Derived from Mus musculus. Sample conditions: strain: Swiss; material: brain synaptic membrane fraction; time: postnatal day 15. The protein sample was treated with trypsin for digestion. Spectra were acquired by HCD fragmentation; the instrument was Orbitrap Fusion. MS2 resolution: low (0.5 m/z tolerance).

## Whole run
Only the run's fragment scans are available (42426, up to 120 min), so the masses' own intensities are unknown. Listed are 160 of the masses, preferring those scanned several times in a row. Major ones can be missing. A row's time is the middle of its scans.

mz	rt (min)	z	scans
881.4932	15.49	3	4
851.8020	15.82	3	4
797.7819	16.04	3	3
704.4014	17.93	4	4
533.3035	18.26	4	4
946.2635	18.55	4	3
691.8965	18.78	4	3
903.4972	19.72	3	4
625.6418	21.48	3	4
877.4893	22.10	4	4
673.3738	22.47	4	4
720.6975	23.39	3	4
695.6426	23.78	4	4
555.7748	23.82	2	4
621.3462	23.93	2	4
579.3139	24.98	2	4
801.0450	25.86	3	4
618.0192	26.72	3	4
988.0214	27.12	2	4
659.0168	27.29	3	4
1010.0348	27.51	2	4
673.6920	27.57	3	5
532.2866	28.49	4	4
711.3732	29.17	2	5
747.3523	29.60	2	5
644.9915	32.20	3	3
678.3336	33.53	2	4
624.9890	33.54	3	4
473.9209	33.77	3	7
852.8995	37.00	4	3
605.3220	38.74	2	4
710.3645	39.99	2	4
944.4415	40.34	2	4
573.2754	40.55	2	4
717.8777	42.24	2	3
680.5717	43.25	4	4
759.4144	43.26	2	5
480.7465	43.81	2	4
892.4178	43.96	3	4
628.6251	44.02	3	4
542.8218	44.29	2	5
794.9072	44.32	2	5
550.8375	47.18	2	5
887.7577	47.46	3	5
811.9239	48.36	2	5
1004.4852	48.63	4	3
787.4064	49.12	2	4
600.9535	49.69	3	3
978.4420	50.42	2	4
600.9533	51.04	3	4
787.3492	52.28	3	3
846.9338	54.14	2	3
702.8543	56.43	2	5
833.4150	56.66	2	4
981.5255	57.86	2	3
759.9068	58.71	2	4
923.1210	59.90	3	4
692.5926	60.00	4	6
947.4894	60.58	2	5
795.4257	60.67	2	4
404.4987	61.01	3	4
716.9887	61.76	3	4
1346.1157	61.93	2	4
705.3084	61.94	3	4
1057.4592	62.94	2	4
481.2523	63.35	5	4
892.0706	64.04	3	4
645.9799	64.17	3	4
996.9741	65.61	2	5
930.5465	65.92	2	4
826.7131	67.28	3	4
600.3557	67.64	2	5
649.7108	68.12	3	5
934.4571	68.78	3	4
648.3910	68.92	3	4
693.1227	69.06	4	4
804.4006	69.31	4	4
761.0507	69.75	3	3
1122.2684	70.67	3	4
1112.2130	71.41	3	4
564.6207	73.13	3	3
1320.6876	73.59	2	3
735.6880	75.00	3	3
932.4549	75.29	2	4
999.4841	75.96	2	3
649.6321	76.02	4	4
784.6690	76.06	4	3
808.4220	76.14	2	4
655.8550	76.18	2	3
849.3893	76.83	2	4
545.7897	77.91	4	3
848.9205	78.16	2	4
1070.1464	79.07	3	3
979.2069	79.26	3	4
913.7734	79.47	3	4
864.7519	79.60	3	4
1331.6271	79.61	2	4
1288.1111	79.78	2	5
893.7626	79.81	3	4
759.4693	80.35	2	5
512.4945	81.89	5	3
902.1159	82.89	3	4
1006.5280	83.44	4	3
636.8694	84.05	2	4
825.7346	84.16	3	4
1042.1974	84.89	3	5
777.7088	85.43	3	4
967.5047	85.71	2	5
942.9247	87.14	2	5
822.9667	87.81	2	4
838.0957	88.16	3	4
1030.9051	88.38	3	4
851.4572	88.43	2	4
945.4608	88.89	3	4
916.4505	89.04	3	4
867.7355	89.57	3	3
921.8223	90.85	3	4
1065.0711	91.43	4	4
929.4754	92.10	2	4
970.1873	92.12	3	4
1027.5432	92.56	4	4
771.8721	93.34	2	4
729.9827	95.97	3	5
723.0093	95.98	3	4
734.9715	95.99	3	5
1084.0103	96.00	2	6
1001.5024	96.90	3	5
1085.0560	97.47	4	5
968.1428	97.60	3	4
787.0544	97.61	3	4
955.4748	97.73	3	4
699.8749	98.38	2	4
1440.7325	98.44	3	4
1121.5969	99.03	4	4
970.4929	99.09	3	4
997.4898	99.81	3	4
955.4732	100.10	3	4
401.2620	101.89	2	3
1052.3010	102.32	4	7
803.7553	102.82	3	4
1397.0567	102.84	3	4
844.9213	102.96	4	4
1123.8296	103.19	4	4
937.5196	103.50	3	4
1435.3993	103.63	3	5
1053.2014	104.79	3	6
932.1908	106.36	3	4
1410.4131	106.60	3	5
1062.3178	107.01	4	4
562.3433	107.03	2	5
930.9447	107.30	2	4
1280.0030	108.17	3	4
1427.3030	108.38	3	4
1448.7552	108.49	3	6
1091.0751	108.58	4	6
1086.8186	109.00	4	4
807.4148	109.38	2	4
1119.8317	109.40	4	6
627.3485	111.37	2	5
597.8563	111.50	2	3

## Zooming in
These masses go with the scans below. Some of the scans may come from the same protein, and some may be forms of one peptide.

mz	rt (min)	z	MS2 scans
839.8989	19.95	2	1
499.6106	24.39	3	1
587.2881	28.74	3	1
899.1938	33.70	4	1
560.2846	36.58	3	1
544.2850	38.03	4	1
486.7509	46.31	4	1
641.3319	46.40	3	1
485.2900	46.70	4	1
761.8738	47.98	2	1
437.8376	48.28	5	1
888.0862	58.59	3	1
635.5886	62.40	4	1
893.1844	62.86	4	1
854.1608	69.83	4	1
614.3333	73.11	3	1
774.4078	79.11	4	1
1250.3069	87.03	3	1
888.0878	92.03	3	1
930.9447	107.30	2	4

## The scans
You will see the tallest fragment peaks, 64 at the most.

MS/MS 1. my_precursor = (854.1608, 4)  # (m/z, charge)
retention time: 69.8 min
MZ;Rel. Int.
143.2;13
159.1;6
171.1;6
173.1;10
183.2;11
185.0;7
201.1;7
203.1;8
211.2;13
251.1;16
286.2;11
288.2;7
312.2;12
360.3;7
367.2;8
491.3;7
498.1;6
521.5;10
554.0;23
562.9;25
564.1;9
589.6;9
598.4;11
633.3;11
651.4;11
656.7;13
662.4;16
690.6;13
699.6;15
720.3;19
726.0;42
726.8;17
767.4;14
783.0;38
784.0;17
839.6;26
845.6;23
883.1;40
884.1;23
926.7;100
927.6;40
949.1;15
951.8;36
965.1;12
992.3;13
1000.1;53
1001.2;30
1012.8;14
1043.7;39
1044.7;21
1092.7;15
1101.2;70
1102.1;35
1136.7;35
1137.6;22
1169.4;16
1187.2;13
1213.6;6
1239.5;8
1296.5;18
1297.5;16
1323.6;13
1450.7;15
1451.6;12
Likeliest peptide: LHSLSISSDTTADSFSSLNPEEQEALYMKGR
Confidence: confident
Interpreted peaks: y3 360.3, y4 491.3, y6 767.4, y12 1450.7, y12(2+) 726.0, y13(2+) 783.0, y14(2+) 839.6, y15(2+) 883.1, y16(2+) 926.7, y17(2+) 1000.1, y18(2+) 1043.7, y19(2+) 1101.2, y20(2+) 1136.7, y21(2+) 1187.2, b2 251.1, b6 651.4, b10(2+) 521.5, b12 1213.6, b6-H2O 633.3, b7-H2O 720.3, y12 iso1 1451.6

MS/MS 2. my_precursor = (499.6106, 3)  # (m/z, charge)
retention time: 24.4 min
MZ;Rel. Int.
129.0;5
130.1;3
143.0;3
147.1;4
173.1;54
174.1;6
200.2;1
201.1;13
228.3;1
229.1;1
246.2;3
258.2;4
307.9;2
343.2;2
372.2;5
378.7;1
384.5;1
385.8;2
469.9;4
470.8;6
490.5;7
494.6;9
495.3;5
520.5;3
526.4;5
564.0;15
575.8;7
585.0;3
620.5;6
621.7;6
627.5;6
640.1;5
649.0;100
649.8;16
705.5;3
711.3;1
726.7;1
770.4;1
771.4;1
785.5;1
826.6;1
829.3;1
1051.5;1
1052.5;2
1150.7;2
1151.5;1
Likeliest peptide: SLGLSNSHDRALVK
Confidence: confident
Interpreted peaks: y1 147.1, y2 246.2, y9(2+) 520.5, y10(2+) 564.0, y11(2+) 620.5, y12(2+) 649.0, y13(2+) 705.5, y13(3+) 470.8, b2 201.1, b3 258.2, y12-H2O(2+) 640.1, a2 173.1

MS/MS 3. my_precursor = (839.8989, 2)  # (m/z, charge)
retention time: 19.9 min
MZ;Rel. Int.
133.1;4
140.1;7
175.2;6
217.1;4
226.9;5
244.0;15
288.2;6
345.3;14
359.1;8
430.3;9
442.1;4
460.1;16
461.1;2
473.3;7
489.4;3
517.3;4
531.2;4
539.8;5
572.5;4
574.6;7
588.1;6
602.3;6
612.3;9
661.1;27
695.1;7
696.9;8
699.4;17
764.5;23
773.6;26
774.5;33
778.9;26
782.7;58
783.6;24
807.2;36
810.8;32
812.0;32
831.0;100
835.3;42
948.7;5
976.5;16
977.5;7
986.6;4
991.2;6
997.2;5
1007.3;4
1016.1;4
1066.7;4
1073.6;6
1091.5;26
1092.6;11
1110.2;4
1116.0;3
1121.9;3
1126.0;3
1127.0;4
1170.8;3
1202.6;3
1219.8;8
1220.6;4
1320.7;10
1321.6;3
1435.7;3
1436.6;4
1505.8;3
Likeliest peptide: DQDTQDTTATEKGLR
Confidence: confident
Interpreted peaks: y1 175.2, y2 288.2, y3 345.3, y4 473.3, y5 602.3, y7 774.5, y10 1091.5, y11 1219.8, y12 1320.7, y12(2+) 661.1, y13 1435.7, y14(2+) 782.7, b2 244.0, b3 359.1, b4 460.1, b5 588.1, y10-H2O 1073.6, y11-NH3 1202.6, y14-H2O(2+) 773.6, b2-NH3 226.9, b4-H2O 442.1, y9 or b9 976.5, precursor-H2O(2+) 831.0, b4 iso1 461.1, y10 iso1 1092.6, y11 iso1 1220.6, y12 iso1 1321.6

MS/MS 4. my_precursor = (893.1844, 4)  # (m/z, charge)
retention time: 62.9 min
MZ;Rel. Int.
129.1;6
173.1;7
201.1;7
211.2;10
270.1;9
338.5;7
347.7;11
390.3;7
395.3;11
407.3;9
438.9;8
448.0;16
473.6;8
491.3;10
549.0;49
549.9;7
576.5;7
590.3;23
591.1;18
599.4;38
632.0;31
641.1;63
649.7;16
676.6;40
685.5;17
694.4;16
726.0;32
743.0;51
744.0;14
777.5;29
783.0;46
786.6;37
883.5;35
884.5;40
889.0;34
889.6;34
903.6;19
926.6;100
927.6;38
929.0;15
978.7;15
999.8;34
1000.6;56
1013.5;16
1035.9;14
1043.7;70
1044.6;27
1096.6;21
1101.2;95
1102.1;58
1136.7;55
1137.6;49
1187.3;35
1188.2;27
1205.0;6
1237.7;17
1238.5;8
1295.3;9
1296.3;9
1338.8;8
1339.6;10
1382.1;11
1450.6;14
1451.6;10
Compared with scan 1, this peptide measures about 156.09 Da heavier. Recurring here: scan 1's y12, y12(2+), y16(2+), y17(2+), y18(2+), y19(2+), y20(2+) and y21(2+). Shifted by that mass, divided by the ion's charge: that scan's b2 to 407.3 (b3 here), b10(2+) to 599.4 (b11(2+) here).
Likeliest peptide: RLHSLSISSDTTADSFSSLNPEEQEALYMKGR
Confidence: confident
Interpreted peaks: y4 491.3, y12 1450.6, y12(2+) 726.0, y16(2+) 926.6, y17(2+) 999.8, y18(2+) 1043.7, y19(2+) 1101.2, y20(2+) 1136.7, y21(2+) 1187.3, y22(2+) 1237.7, y23(2+) 1295.3, y24(2+) 1338.8, y25(2+) 1382.1, b2 270.1, b3 407.3, b6 694.4, b6(2+) 347.7, b8(2+) 448.0, b10 1096.6, b10(2+) 549.0, b11(2+) 599.4, b12(2+) 649.7, b13(2+) 685.5, b14(2+) 743.0, b15(2+) 786.6, b17(2+) 903.6, b18(3+) 632.0, b23(2+) 1238.5, b3-NH3 390.3, a1 129.1, b5-NH3 or b11-H2O(2+) 590.3, b22(3+) or y13(2+) 783.0, precursor-H2O(4+) 889.0, y12 iso1 1451.6

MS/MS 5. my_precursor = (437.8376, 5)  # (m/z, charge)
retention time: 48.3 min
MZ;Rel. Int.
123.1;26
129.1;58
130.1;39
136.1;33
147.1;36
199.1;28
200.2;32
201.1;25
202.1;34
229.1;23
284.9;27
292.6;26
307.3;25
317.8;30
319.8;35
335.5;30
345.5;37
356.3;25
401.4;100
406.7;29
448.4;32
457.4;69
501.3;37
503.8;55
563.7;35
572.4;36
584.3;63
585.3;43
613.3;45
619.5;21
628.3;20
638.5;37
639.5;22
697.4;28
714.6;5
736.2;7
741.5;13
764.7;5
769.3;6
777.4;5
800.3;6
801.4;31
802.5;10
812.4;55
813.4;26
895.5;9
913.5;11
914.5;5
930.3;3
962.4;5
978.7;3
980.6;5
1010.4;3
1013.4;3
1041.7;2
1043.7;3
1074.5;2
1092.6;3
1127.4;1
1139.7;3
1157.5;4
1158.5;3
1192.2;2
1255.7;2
Likeliest peptide: AQRIDLDTEDNIYHLKIK
Confidence: confident
Interpreted peaks: y1 147.1, y4 501.3, y5 638.5, y5(2+) 319.8, y6(2+) 401.4, y9(2+) 572.4, b2 200.2, b3 356.3, b5 584.3, b5(2+) 292.6, b6 697.4, b7 812.4, b7(2+) 406.7, b8 913.5, b8(2+) 457.4, b10 1157.5, y1-H2O 129.1, b8-H2O 895.5, y6 or y13(2+) 801.4, imm. Y 136.1, b7 iso1 813.4, b10 iso1 1158.5

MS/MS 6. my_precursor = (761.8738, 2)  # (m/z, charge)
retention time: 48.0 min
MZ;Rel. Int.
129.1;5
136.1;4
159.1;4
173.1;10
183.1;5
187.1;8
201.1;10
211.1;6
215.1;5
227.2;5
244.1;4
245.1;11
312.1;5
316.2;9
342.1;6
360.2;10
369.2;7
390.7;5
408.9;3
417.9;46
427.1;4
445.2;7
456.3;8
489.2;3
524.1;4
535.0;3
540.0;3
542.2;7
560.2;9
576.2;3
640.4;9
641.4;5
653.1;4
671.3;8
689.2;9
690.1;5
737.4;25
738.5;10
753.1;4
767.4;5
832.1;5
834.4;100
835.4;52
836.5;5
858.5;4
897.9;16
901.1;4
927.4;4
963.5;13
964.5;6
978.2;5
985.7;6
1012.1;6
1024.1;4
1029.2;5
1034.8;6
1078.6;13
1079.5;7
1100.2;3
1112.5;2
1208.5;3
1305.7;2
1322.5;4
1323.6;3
Likeliest peptide: SLDEDEPPPSPLAR
Confidence: confident
Interpreted peaks: y4 456.3, y6 640.4, y7 737.4, y8 834.4, y8(2+) 417.9, y9 963.5, y10 1078.6, y10(2+) 540.0, y12 1322.5, b2 201.1, b3 316.2, b4 445.2, b5 560.2, b6 689.2, y7-H2O(2+) 360.2, b2-H2O 183.1, b4-H2O 427.1, b5-H2O 542.2, b6-H2O 671.3, a2 173.1, y6 iso1 641.4, b6 iso1 690.1, y7 iso1 738.5, y8 iso1 835.4, y9 iso1 964.5, y10 iso1 1079.5, y12 iso1 1323.6

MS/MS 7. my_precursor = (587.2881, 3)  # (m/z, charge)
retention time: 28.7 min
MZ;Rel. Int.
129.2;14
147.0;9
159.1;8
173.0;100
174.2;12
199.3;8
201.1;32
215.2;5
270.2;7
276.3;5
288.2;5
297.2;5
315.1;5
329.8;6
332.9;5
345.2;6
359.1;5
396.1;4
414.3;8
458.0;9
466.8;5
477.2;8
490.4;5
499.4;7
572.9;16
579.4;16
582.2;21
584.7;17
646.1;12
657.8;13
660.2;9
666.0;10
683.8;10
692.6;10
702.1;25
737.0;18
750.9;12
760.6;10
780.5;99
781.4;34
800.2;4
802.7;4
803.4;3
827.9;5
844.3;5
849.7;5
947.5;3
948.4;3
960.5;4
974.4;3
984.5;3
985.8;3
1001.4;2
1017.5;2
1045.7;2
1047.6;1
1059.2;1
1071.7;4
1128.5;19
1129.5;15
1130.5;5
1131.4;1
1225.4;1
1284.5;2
Likeliest peptide: SISASSVGSSLQDHQEK
Confidence: confident
Interpreted peaks: y1 147.0, y8 984.5, y10 1128.5, y12(2+) 657.8, y14(2+) 737.0, y15(2+) 780.5, b2 201.1, b3 288.2, b4 359.1, b8(2+) 345.2, y1-H2O 129.2, y13-H2O(2+) 692.6, y16-H2O(2+) 827.9, b3-H2O 270.2, a2 173.0, y10 iso1 1129.5

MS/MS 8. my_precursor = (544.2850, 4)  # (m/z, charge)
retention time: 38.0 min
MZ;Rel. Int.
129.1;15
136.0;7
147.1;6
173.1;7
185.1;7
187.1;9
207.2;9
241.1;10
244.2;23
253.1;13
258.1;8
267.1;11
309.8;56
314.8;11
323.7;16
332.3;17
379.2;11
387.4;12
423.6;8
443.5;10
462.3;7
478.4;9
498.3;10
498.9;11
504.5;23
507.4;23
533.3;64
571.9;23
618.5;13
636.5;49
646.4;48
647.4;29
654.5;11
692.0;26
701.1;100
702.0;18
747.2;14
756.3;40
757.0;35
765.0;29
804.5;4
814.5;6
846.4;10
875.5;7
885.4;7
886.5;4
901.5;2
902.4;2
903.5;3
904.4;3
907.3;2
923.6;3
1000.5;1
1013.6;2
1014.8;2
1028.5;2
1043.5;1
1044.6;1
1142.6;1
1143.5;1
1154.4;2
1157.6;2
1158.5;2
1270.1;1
Likeliest peptide: SFRAALQEEEQASKQINPK
Confidence: confident
Interpreted peaks: y1 147.1, y2 244.2, y7 814.5, y9 1013.6, y9(2+) 507.4, y10 1142.6, y11(2+) 636.5, y12(2+) 701.1, y13(2+) 765.0, b4 462.3, b5 533.3, b5(2+) 267.1, b6 646.4, b6(2+) 323.7, b8 903.5, y1-H2O 129.1, y9-H2O(2+) 498.3, y12-H2O(2+) 692.0, a2 207.2, a8 875.5, y8(2+) or b8-H2O(2+) 443.5, y10(2+) or y15(3+) 571.9

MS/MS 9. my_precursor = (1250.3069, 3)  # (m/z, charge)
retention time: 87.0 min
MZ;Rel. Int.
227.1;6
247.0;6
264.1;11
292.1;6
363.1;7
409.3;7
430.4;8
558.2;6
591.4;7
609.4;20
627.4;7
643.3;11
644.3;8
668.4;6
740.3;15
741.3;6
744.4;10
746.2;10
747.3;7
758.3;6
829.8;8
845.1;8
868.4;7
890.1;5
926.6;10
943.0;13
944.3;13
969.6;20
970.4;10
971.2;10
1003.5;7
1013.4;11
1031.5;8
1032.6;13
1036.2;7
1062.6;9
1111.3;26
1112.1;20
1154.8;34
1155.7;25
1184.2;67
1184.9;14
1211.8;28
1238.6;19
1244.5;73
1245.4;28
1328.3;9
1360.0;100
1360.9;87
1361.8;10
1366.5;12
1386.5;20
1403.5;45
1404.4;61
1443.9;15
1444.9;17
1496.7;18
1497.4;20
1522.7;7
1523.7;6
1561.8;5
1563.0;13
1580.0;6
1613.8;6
Likeliest peptide: SLPESLMWSPSLISPSVPSTESTPSPKPGAAEAPSVK
Confidence: probable
Interpreted peaks: y4 430.4, y10 926.6, y13 1238.6, y14(2+) 668.4, y20(2+) 969.6, y22(2+) 1062.6, y23(2+) 1111.3, y24(2+) 1154.8, y28(2+) 1360.0, y29(2+) 1403.5, y30(2+) 1496.7, y31(2+) 1561.8, b6 627.4, b7 758.3, b8 944.3, b9 1031.5, b4-H2O 409.3, b6-H2O 609.4, b7-H2O 740.3, b9-H2O 1013.4, a9 1003.5, precursor-H2O(3+) 1244.5, b7-H2O iso1 741.3

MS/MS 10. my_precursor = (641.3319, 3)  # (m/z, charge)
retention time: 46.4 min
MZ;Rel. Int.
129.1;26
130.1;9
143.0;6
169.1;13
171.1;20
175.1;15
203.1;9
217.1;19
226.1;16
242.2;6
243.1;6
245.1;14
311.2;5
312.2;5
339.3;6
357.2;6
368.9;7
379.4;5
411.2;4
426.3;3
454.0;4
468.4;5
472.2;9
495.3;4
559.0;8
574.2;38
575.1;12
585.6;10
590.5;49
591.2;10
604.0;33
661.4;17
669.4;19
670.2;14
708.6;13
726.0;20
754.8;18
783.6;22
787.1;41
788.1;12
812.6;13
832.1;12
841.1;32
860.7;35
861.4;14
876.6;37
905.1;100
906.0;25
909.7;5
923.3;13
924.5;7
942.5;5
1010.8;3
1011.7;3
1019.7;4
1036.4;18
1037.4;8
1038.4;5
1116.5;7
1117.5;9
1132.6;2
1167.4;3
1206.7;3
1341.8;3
Likeliest peptide: LGADDIMPERQEGHLLK
Confidence: confident
Interpreted peaks: y10 1206.7, y10(2+) 604.0, y12(2+) 726.0, y13(2+) 783.6, y14(2+) 841.1, y15(2+) 876.6, y16(2+) 905.1, b2 171.1, b4 357.2, b5 472.2, b9 942.5, y1-H2O 129.1, y2-NH3 243.1, b4-H2O 339.3, a2 143.0, y11(2+) or b12-H2O(2+) 669.4, b15(2+) or y14-H2O(2+) 832.1

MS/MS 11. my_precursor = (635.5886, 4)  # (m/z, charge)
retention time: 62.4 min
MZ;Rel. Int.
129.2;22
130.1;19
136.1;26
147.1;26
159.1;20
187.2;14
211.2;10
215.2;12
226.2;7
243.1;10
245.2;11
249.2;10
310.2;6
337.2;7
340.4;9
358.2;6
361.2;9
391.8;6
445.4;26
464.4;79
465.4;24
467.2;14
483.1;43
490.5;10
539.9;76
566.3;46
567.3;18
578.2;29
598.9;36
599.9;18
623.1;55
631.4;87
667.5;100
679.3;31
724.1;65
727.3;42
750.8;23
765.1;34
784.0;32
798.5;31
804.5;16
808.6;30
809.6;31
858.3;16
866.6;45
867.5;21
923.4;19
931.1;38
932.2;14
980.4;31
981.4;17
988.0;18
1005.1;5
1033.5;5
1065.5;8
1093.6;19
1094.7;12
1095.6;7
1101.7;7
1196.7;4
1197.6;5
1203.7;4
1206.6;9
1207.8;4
Likeliest peptide: RYFVLEDGILHYATTRQDITK
Confidence: confident
Interpreted peaks: y1 147.1, y3 361.2, y9 1033.5, y10 1196.7, y10(2+) 598.9, y11(2+) 667.5, y11(3+) 445.4, y12(2+) 724.1, y12(3+) 483.1, y14(3+) 539.9, y15(2+) 866.6, y15(3+) 578.2, y16(2+) 931.1, y17(2+) 988.0, b3 467.2, b4 566.3, b5 679.3, b5(2+) 340.4, b7 923.4, b8 980.4, b9 1093.6, b10 1206.6, b18(3+) 727.3, b19(3+) 765.1, b20(2+) 1197.6, b20(3+) 798.5, y19-H2O(2+) 1101.7, a9 1065.5, precursor-H2O(4+) 631.4, imm. Y 136.1, b4 iso1 567.3, b8 iso1 981.4, b9 iso1 1094.7, b10 iso1 1207.8

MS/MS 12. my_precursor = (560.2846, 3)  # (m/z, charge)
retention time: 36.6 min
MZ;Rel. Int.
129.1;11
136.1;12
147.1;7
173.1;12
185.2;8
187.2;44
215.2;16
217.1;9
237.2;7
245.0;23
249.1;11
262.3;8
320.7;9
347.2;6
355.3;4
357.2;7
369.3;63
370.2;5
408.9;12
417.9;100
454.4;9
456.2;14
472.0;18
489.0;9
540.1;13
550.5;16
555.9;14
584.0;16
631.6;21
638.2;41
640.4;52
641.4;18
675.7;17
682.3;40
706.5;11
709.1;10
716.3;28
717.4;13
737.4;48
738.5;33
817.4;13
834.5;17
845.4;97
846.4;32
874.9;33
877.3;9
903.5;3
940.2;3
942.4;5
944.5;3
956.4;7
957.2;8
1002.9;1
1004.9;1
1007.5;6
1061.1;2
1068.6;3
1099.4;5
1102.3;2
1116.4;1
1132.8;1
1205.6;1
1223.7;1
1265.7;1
Relative to scan 6, this peptide measures about 156.10 Da heavier. Recurring here: scan 6's y4, y6, y7, y8, y8(2+) and y10(2+). Moved by the same mass: scan 6's b2 to 357.2 (b3 here), b5 to 716.3 (b6 here), b6 to 845.4 (b7 here).
Likeliest peptide: RSLDEDEPPPSPLAR
Confidence: confident
Interpreted peaks: y4 456.2, y6 640.4, y6(2+) 320.7, y7 737.4, y7(2+) 369.3, y8 834.5, y8(2+) 417.9, y10(2+) 540.1, b3 357.2, b6 716.3, b7 845.4, b8 942.4, b8(2+) 472.0, y8-H2O(2+) 408.9, a1 129.1, a7 or y8-NH3 817.4, y6 iso1 641.4, b7 iso1 846.4

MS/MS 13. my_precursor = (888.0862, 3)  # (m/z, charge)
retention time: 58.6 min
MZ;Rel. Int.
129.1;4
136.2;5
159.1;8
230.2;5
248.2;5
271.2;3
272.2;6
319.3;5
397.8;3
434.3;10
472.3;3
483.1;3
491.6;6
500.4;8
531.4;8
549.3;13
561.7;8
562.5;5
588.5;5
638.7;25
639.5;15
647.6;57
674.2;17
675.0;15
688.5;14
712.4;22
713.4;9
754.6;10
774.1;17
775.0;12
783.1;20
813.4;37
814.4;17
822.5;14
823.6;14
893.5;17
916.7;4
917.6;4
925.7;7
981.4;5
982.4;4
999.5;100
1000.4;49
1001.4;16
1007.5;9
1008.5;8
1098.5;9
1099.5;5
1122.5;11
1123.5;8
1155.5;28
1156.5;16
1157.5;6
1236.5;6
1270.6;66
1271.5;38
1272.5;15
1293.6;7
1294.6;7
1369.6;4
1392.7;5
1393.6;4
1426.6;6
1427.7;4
Likeliest peptide: no reliable match

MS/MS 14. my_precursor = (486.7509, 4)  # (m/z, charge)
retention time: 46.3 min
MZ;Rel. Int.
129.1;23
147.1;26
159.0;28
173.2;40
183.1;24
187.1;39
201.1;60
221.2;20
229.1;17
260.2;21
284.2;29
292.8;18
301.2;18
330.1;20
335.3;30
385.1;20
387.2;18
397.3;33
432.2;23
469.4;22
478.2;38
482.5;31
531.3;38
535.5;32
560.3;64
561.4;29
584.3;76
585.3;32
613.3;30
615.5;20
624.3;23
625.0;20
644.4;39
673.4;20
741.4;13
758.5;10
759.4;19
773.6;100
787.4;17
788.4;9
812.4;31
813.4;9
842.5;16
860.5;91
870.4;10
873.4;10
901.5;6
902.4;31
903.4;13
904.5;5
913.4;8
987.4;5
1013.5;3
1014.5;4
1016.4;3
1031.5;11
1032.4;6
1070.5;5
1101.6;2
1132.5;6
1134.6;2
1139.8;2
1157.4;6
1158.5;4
Against scan 5, this peptide measures about 241.18 Da lighter. Shared peaks include that scan's b5, b5(2+), b7, b8, b10 and y1. Moved by the same mass: that scan's y4 to 260.2 (y2 here), y5 to 397.3 (y3 here).
Likeliest peptide: AQRIDLDTEDNIYHLK
Confidence: confident
Interpreted peaks: y1 147.1, y2 260.2, y3 397.3, y4 560.3, y5 673.4, y6 787.4, y7 902.4, y8 1031.5, y9 1132.5, y10(2+) 624.3, y14(2+) 873.4, b4 469.4, b5 584.3, b5(2+) 292.8, b7 812.4, b8 913.4, b10 1157.4, y1-H2O 129.1, y8-H2O 1013.5, y10-H2O(2+) 615.5, b2-NH3 183.1, precursor-H2O(4+) 482.5, y4 iso1 561.4, b5 iso1 585.3, y6 iso1 788.4, b7 iso1 813.4, y7 iso1 903.4, y8 iso1 1032.4, b10 iso1 1158.5

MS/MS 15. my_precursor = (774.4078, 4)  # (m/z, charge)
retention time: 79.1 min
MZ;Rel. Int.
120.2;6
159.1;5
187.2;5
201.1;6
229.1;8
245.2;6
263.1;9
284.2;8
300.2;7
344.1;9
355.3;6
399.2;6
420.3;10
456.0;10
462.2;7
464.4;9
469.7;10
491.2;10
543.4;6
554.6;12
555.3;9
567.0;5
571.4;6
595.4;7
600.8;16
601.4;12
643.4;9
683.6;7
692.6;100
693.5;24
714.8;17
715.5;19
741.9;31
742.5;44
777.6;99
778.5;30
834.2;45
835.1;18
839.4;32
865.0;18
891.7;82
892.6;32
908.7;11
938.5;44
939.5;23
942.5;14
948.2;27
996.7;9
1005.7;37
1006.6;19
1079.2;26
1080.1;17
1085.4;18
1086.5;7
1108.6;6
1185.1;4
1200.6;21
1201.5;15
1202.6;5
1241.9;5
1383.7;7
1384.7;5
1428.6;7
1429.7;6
Likeliest peptide: LREPVDEVFDLDLAVPETTRLDSSLHK
Confidence: confident
Interpreted peaks: y2 284.2, y5 571.4, y6(2+) 344.1, y12 1383.7, y12(2+) 692.6, y13(2+) 741.9, y14(2+) 777.6, y15(2+) 834.2, y16(2+) 891.7, y17(2+) 948.2, y18(2+) 1005.7, y19(2+) 1079.2, y25(3+) 942.5, b3 399.2, b5 595.4, b7 839.4, b7(2+) 420.3, b8 938.5, b8(2+) 469.7, b9 1085.4, b9(2+) 543.4, b10 1200.6, b10(2+) 600.8, b12 1428.6, b12(2+) 714.8, y18-H2O(2+) 996.7, imm. F 120.2, b8 iso1 939.5, b9 iso1 1086.5, b10 iso1 1201.5, y12 iso1 1384.7, b12 iso1 1429.7

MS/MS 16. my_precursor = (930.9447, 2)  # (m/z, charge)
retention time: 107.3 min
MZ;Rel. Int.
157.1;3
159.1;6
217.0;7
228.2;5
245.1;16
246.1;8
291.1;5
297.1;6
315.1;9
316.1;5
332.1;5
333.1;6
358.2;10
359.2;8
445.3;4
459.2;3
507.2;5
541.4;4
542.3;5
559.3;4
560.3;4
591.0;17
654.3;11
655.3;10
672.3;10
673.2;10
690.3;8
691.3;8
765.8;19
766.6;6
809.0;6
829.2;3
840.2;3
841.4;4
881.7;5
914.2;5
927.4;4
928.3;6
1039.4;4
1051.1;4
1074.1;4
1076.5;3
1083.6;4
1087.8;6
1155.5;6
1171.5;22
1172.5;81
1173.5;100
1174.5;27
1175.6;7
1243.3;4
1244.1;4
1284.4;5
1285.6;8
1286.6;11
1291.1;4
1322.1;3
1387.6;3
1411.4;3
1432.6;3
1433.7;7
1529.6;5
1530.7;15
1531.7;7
Likeliest peptide: TGSSPFLPFSWFTDSGK
Confidence: probable
Interpreted peaks: y3 291.1, y5 507.2, y6 654.3, y8 927.4, y10 1171.5, b3 246.1, b4 333.1, b7 690.3, b3-H2O 228.2, b4-H2O 315.1, b6-H2O 559.3, b7-H2O 672.3

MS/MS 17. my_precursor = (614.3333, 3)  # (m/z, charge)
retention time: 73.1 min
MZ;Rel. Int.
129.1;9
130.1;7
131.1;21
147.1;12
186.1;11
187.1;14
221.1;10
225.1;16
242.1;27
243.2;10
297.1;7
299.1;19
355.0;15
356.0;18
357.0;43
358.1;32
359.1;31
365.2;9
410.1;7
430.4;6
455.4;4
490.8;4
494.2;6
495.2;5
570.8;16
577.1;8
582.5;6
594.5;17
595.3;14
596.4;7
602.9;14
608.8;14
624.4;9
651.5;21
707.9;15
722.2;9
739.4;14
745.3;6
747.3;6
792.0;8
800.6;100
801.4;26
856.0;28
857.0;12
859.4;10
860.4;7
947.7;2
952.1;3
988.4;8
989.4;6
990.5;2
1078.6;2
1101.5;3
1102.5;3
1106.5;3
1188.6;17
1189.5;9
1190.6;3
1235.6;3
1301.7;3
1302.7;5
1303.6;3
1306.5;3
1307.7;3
Likeliest peptide: LQGQLLSIEHEVEAFK
Confidence: confident
Interpreted peaks: y1 147.1, y3 365.2, y4 494.2, y5(2+) 297.1, y6 722.2, y7 859.4, y7(2+) 430.4, y8 988.4, y9 1101.5, y10 1188.6, y10(2+) 595.3, y11 1301.7, y11(2+) 651.5, y12(2+) 707.9, y14(2+) 800.6, b2 242.1, b3 299.1, y1-H2O 129.1, b2-NH3 225.1, b4-NH3 410.1, y8 iso1 989.4, y10 iso1 1189.5

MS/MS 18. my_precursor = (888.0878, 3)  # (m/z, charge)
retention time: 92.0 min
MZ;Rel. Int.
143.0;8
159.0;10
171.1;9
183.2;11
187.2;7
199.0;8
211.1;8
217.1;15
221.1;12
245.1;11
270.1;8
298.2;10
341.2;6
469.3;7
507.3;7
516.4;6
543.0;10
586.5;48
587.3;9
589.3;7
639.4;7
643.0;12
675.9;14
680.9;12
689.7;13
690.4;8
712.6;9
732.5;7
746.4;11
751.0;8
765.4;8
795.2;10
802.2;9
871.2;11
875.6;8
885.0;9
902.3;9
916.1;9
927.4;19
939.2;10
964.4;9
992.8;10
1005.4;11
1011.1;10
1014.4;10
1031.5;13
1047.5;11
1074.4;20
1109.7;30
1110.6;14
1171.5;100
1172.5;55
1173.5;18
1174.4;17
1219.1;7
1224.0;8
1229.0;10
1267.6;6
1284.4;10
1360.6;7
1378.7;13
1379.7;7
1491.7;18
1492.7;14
Compared with scan 16, the neutral mass is about 801.37 Da heavier. Shared peaks include scan 16's y5, y8 and y10. Shifted by that mass: scan 16's b3 to 1047.5 (b11 here), b7 to 1491.7 (b15 here).
Likeliest peptide: ESVEGSGRTGSSPFLPFSWFTDSGK
Confidence: confident
Interpreted peaks: y5 507.3, y8 927.4, y9 1074.4, y10 1171.5, y10(2+) 586.5, y11(2+) 643.0, y21(2+) 1109.7, y23(2+) 1224.0, b2 217.1, b6 589.3, b8 802.2, b11 1047.5, b14 1378.7, b14(2+) 689.7, b15 1491.7, b15(2+) 746.4, b16(2+) 795.2, b19(2+) 1005.4, y2-NH3 187.2, b2-H2O 199.0, b3-H2O 298.2, b14-H2O 1360.6, b14-H2O(2+) 680.9, imm. W 159.0, y10 iso1 1172.5, b14 iso1 1379.7, b15 iso1 1492.7

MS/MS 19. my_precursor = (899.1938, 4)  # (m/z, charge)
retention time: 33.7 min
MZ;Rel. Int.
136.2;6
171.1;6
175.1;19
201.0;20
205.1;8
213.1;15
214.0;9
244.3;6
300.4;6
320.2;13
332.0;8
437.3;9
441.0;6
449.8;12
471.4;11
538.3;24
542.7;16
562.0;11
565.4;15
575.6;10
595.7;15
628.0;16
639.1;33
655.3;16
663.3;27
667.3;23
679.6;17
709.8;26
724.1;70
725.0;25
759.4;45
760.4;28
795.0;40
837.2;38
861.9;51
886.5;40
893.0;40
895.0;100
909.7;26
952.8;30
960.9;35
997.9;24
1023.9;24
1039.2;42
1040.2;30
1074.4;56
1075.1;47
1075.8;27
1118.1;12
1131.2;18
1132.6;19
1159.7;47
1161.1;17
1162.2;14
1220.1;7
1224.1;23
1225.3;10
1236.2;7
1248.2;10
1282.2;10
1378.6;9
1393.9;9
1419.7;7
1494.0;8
Likeliest peptide: YRPLHNAASHEGLAATSGSPPRSAPSSDSSPSFVR
Confidence: probable
Interpreted peaks: y1 175.1, y18(2+) 909.7, y19(2+) 952.8, y21(2+) 1039.2, y22(2+) 1074.4, y23(2+) 1131.2, y24(2+) 1159.7, y25(2+) 1224.1, b2 320.2, b11(2+) 639.1, b13(2+) 724.1, b14(2+) 759.4, b15(2+) 795.0, b19(2+) 960.9, b5 or b12(2+) 667.3, precursor-H2O(4+) 895.0

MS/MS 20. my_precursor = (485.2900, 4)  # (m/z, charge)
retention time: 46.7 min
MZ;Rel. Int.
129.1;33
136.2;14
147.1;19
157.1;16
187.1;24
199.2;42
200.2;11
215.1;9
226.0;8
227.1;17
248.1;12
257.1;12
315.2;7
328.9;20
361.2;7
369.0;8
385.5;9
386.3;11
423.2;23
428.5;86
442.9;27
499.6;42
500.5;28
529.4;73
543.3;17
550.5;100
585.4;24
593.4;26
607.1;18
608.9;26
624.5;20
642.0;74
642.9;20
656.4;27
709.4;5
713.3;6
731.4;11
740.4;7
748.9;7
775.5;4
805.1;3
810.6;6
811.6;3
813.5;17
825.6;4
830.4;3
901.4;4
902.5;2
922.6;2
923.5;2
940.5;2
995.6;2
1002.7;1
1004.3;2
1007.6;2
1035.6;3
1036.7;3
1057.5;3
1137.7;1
Likeliest peptide: LAKEVDPQGLRTIGVITK
Confidence: confident
Interpreted peaks: y1 147.1, y2 248.1, y3 361.2, y7 731.4, y10(2+) 529.4, y11(2+) 593.4, y12(2+) 642.0, y12(3+) 428.5, y14(2+) 748.9, y14(3+) 499.6, y15(2+) 813.5, b6 656.4, b6(2+) 328.9, y1-H2O 129.1, a2 or b3(2+) 157.1

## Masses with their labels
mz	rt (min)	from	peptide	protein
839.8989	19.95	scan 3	DQDTQDTTATEKGLR	Ncan
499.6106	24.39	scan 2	SLGLSNSHDRALVK	Samd14
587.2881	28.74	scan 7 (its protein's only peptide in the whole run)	SISASSVGSSLQDHQEK	Cep68 (rests on one peptide)
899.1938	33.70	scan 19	YRPLHNAASHEGLAATSGSPPRSAPSSDSSPSFVR	Samd14
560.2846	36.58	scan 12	RSLDEDEPPPSPLAR	Samd14
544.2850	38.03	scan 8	SFRAALQEEEQASKQINPK	Kif2a
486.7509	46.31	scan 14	AQRIDLDTEDNIYHLK	Osbpl7
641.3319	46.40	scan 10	LGADDIMPERQEGHLLK	Osbpl7
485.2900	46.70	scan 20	LAKEVDPQGLRTIGVITK	Dnm3 (or a close relative)
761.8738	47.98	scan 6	SLDEDEPPPSPLAR	Samd14
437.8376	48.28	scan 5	AQRIDLDTEDNIYHLKIK	Osbpl7
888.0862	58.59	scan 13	unknown	-
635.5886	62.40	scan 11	RYFVLEDGILHYATTRQDITK	Osbpl7
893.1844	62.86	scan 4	RLHSLSISSDTTADSFSSLNPEEQEALYMKGR	Osbpl7
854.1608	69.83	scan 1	LHSLSISSDTTADSFSSLNPEEQEALYMKGR	Osbpl7
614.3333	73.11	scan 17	LQGQLLSIEHEVEAFK	Dnm3
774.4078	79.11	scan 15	LREPVDEVFDLDLAVPETTRLDSSLHK	Samd14
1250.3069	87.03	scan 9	SLPESLMWSPSLISPSVPSTESTPSPKPGAAEAPSVK	Ncan
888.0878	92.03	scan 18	ESVEGSGRTGSSPFLPFSWFTDSGK	Samd14
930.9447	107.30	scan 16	TGSSPFLPFSWFTDSGK	Samd14

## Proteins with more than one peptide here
- Scans 1, 4, 5, 10, 11 and 14: 6 peptides of Oxysterol-binding protein (Osbpl7, A2A716). These scans cover residues 40-56, 68-88, 108-125 and 346-377 of its 837 residues.
- Scans 2, 6, 12, 15, 16, 18 and 19: 7 peptides of Sterile alpha motif domain-containing protein 14 (Samd14, Q8K070). These scans cover residues 6-32, 107-156, 222-246 and 367-380 of its 417 residues.
- Scans 3 and 9: 2 peptides of Neurocan core protein (Ncan, P55066). These scans cover residues 23-37 and 562-598 of its 1268 residues.
- Scans 17 and 20: 2 peptides of Dynamin-3 (Dnm3, Q8BZ98). These scans cover residues 189-206 and 300-315 of its 863 residues. 1 of the peptides could also come from a close relative.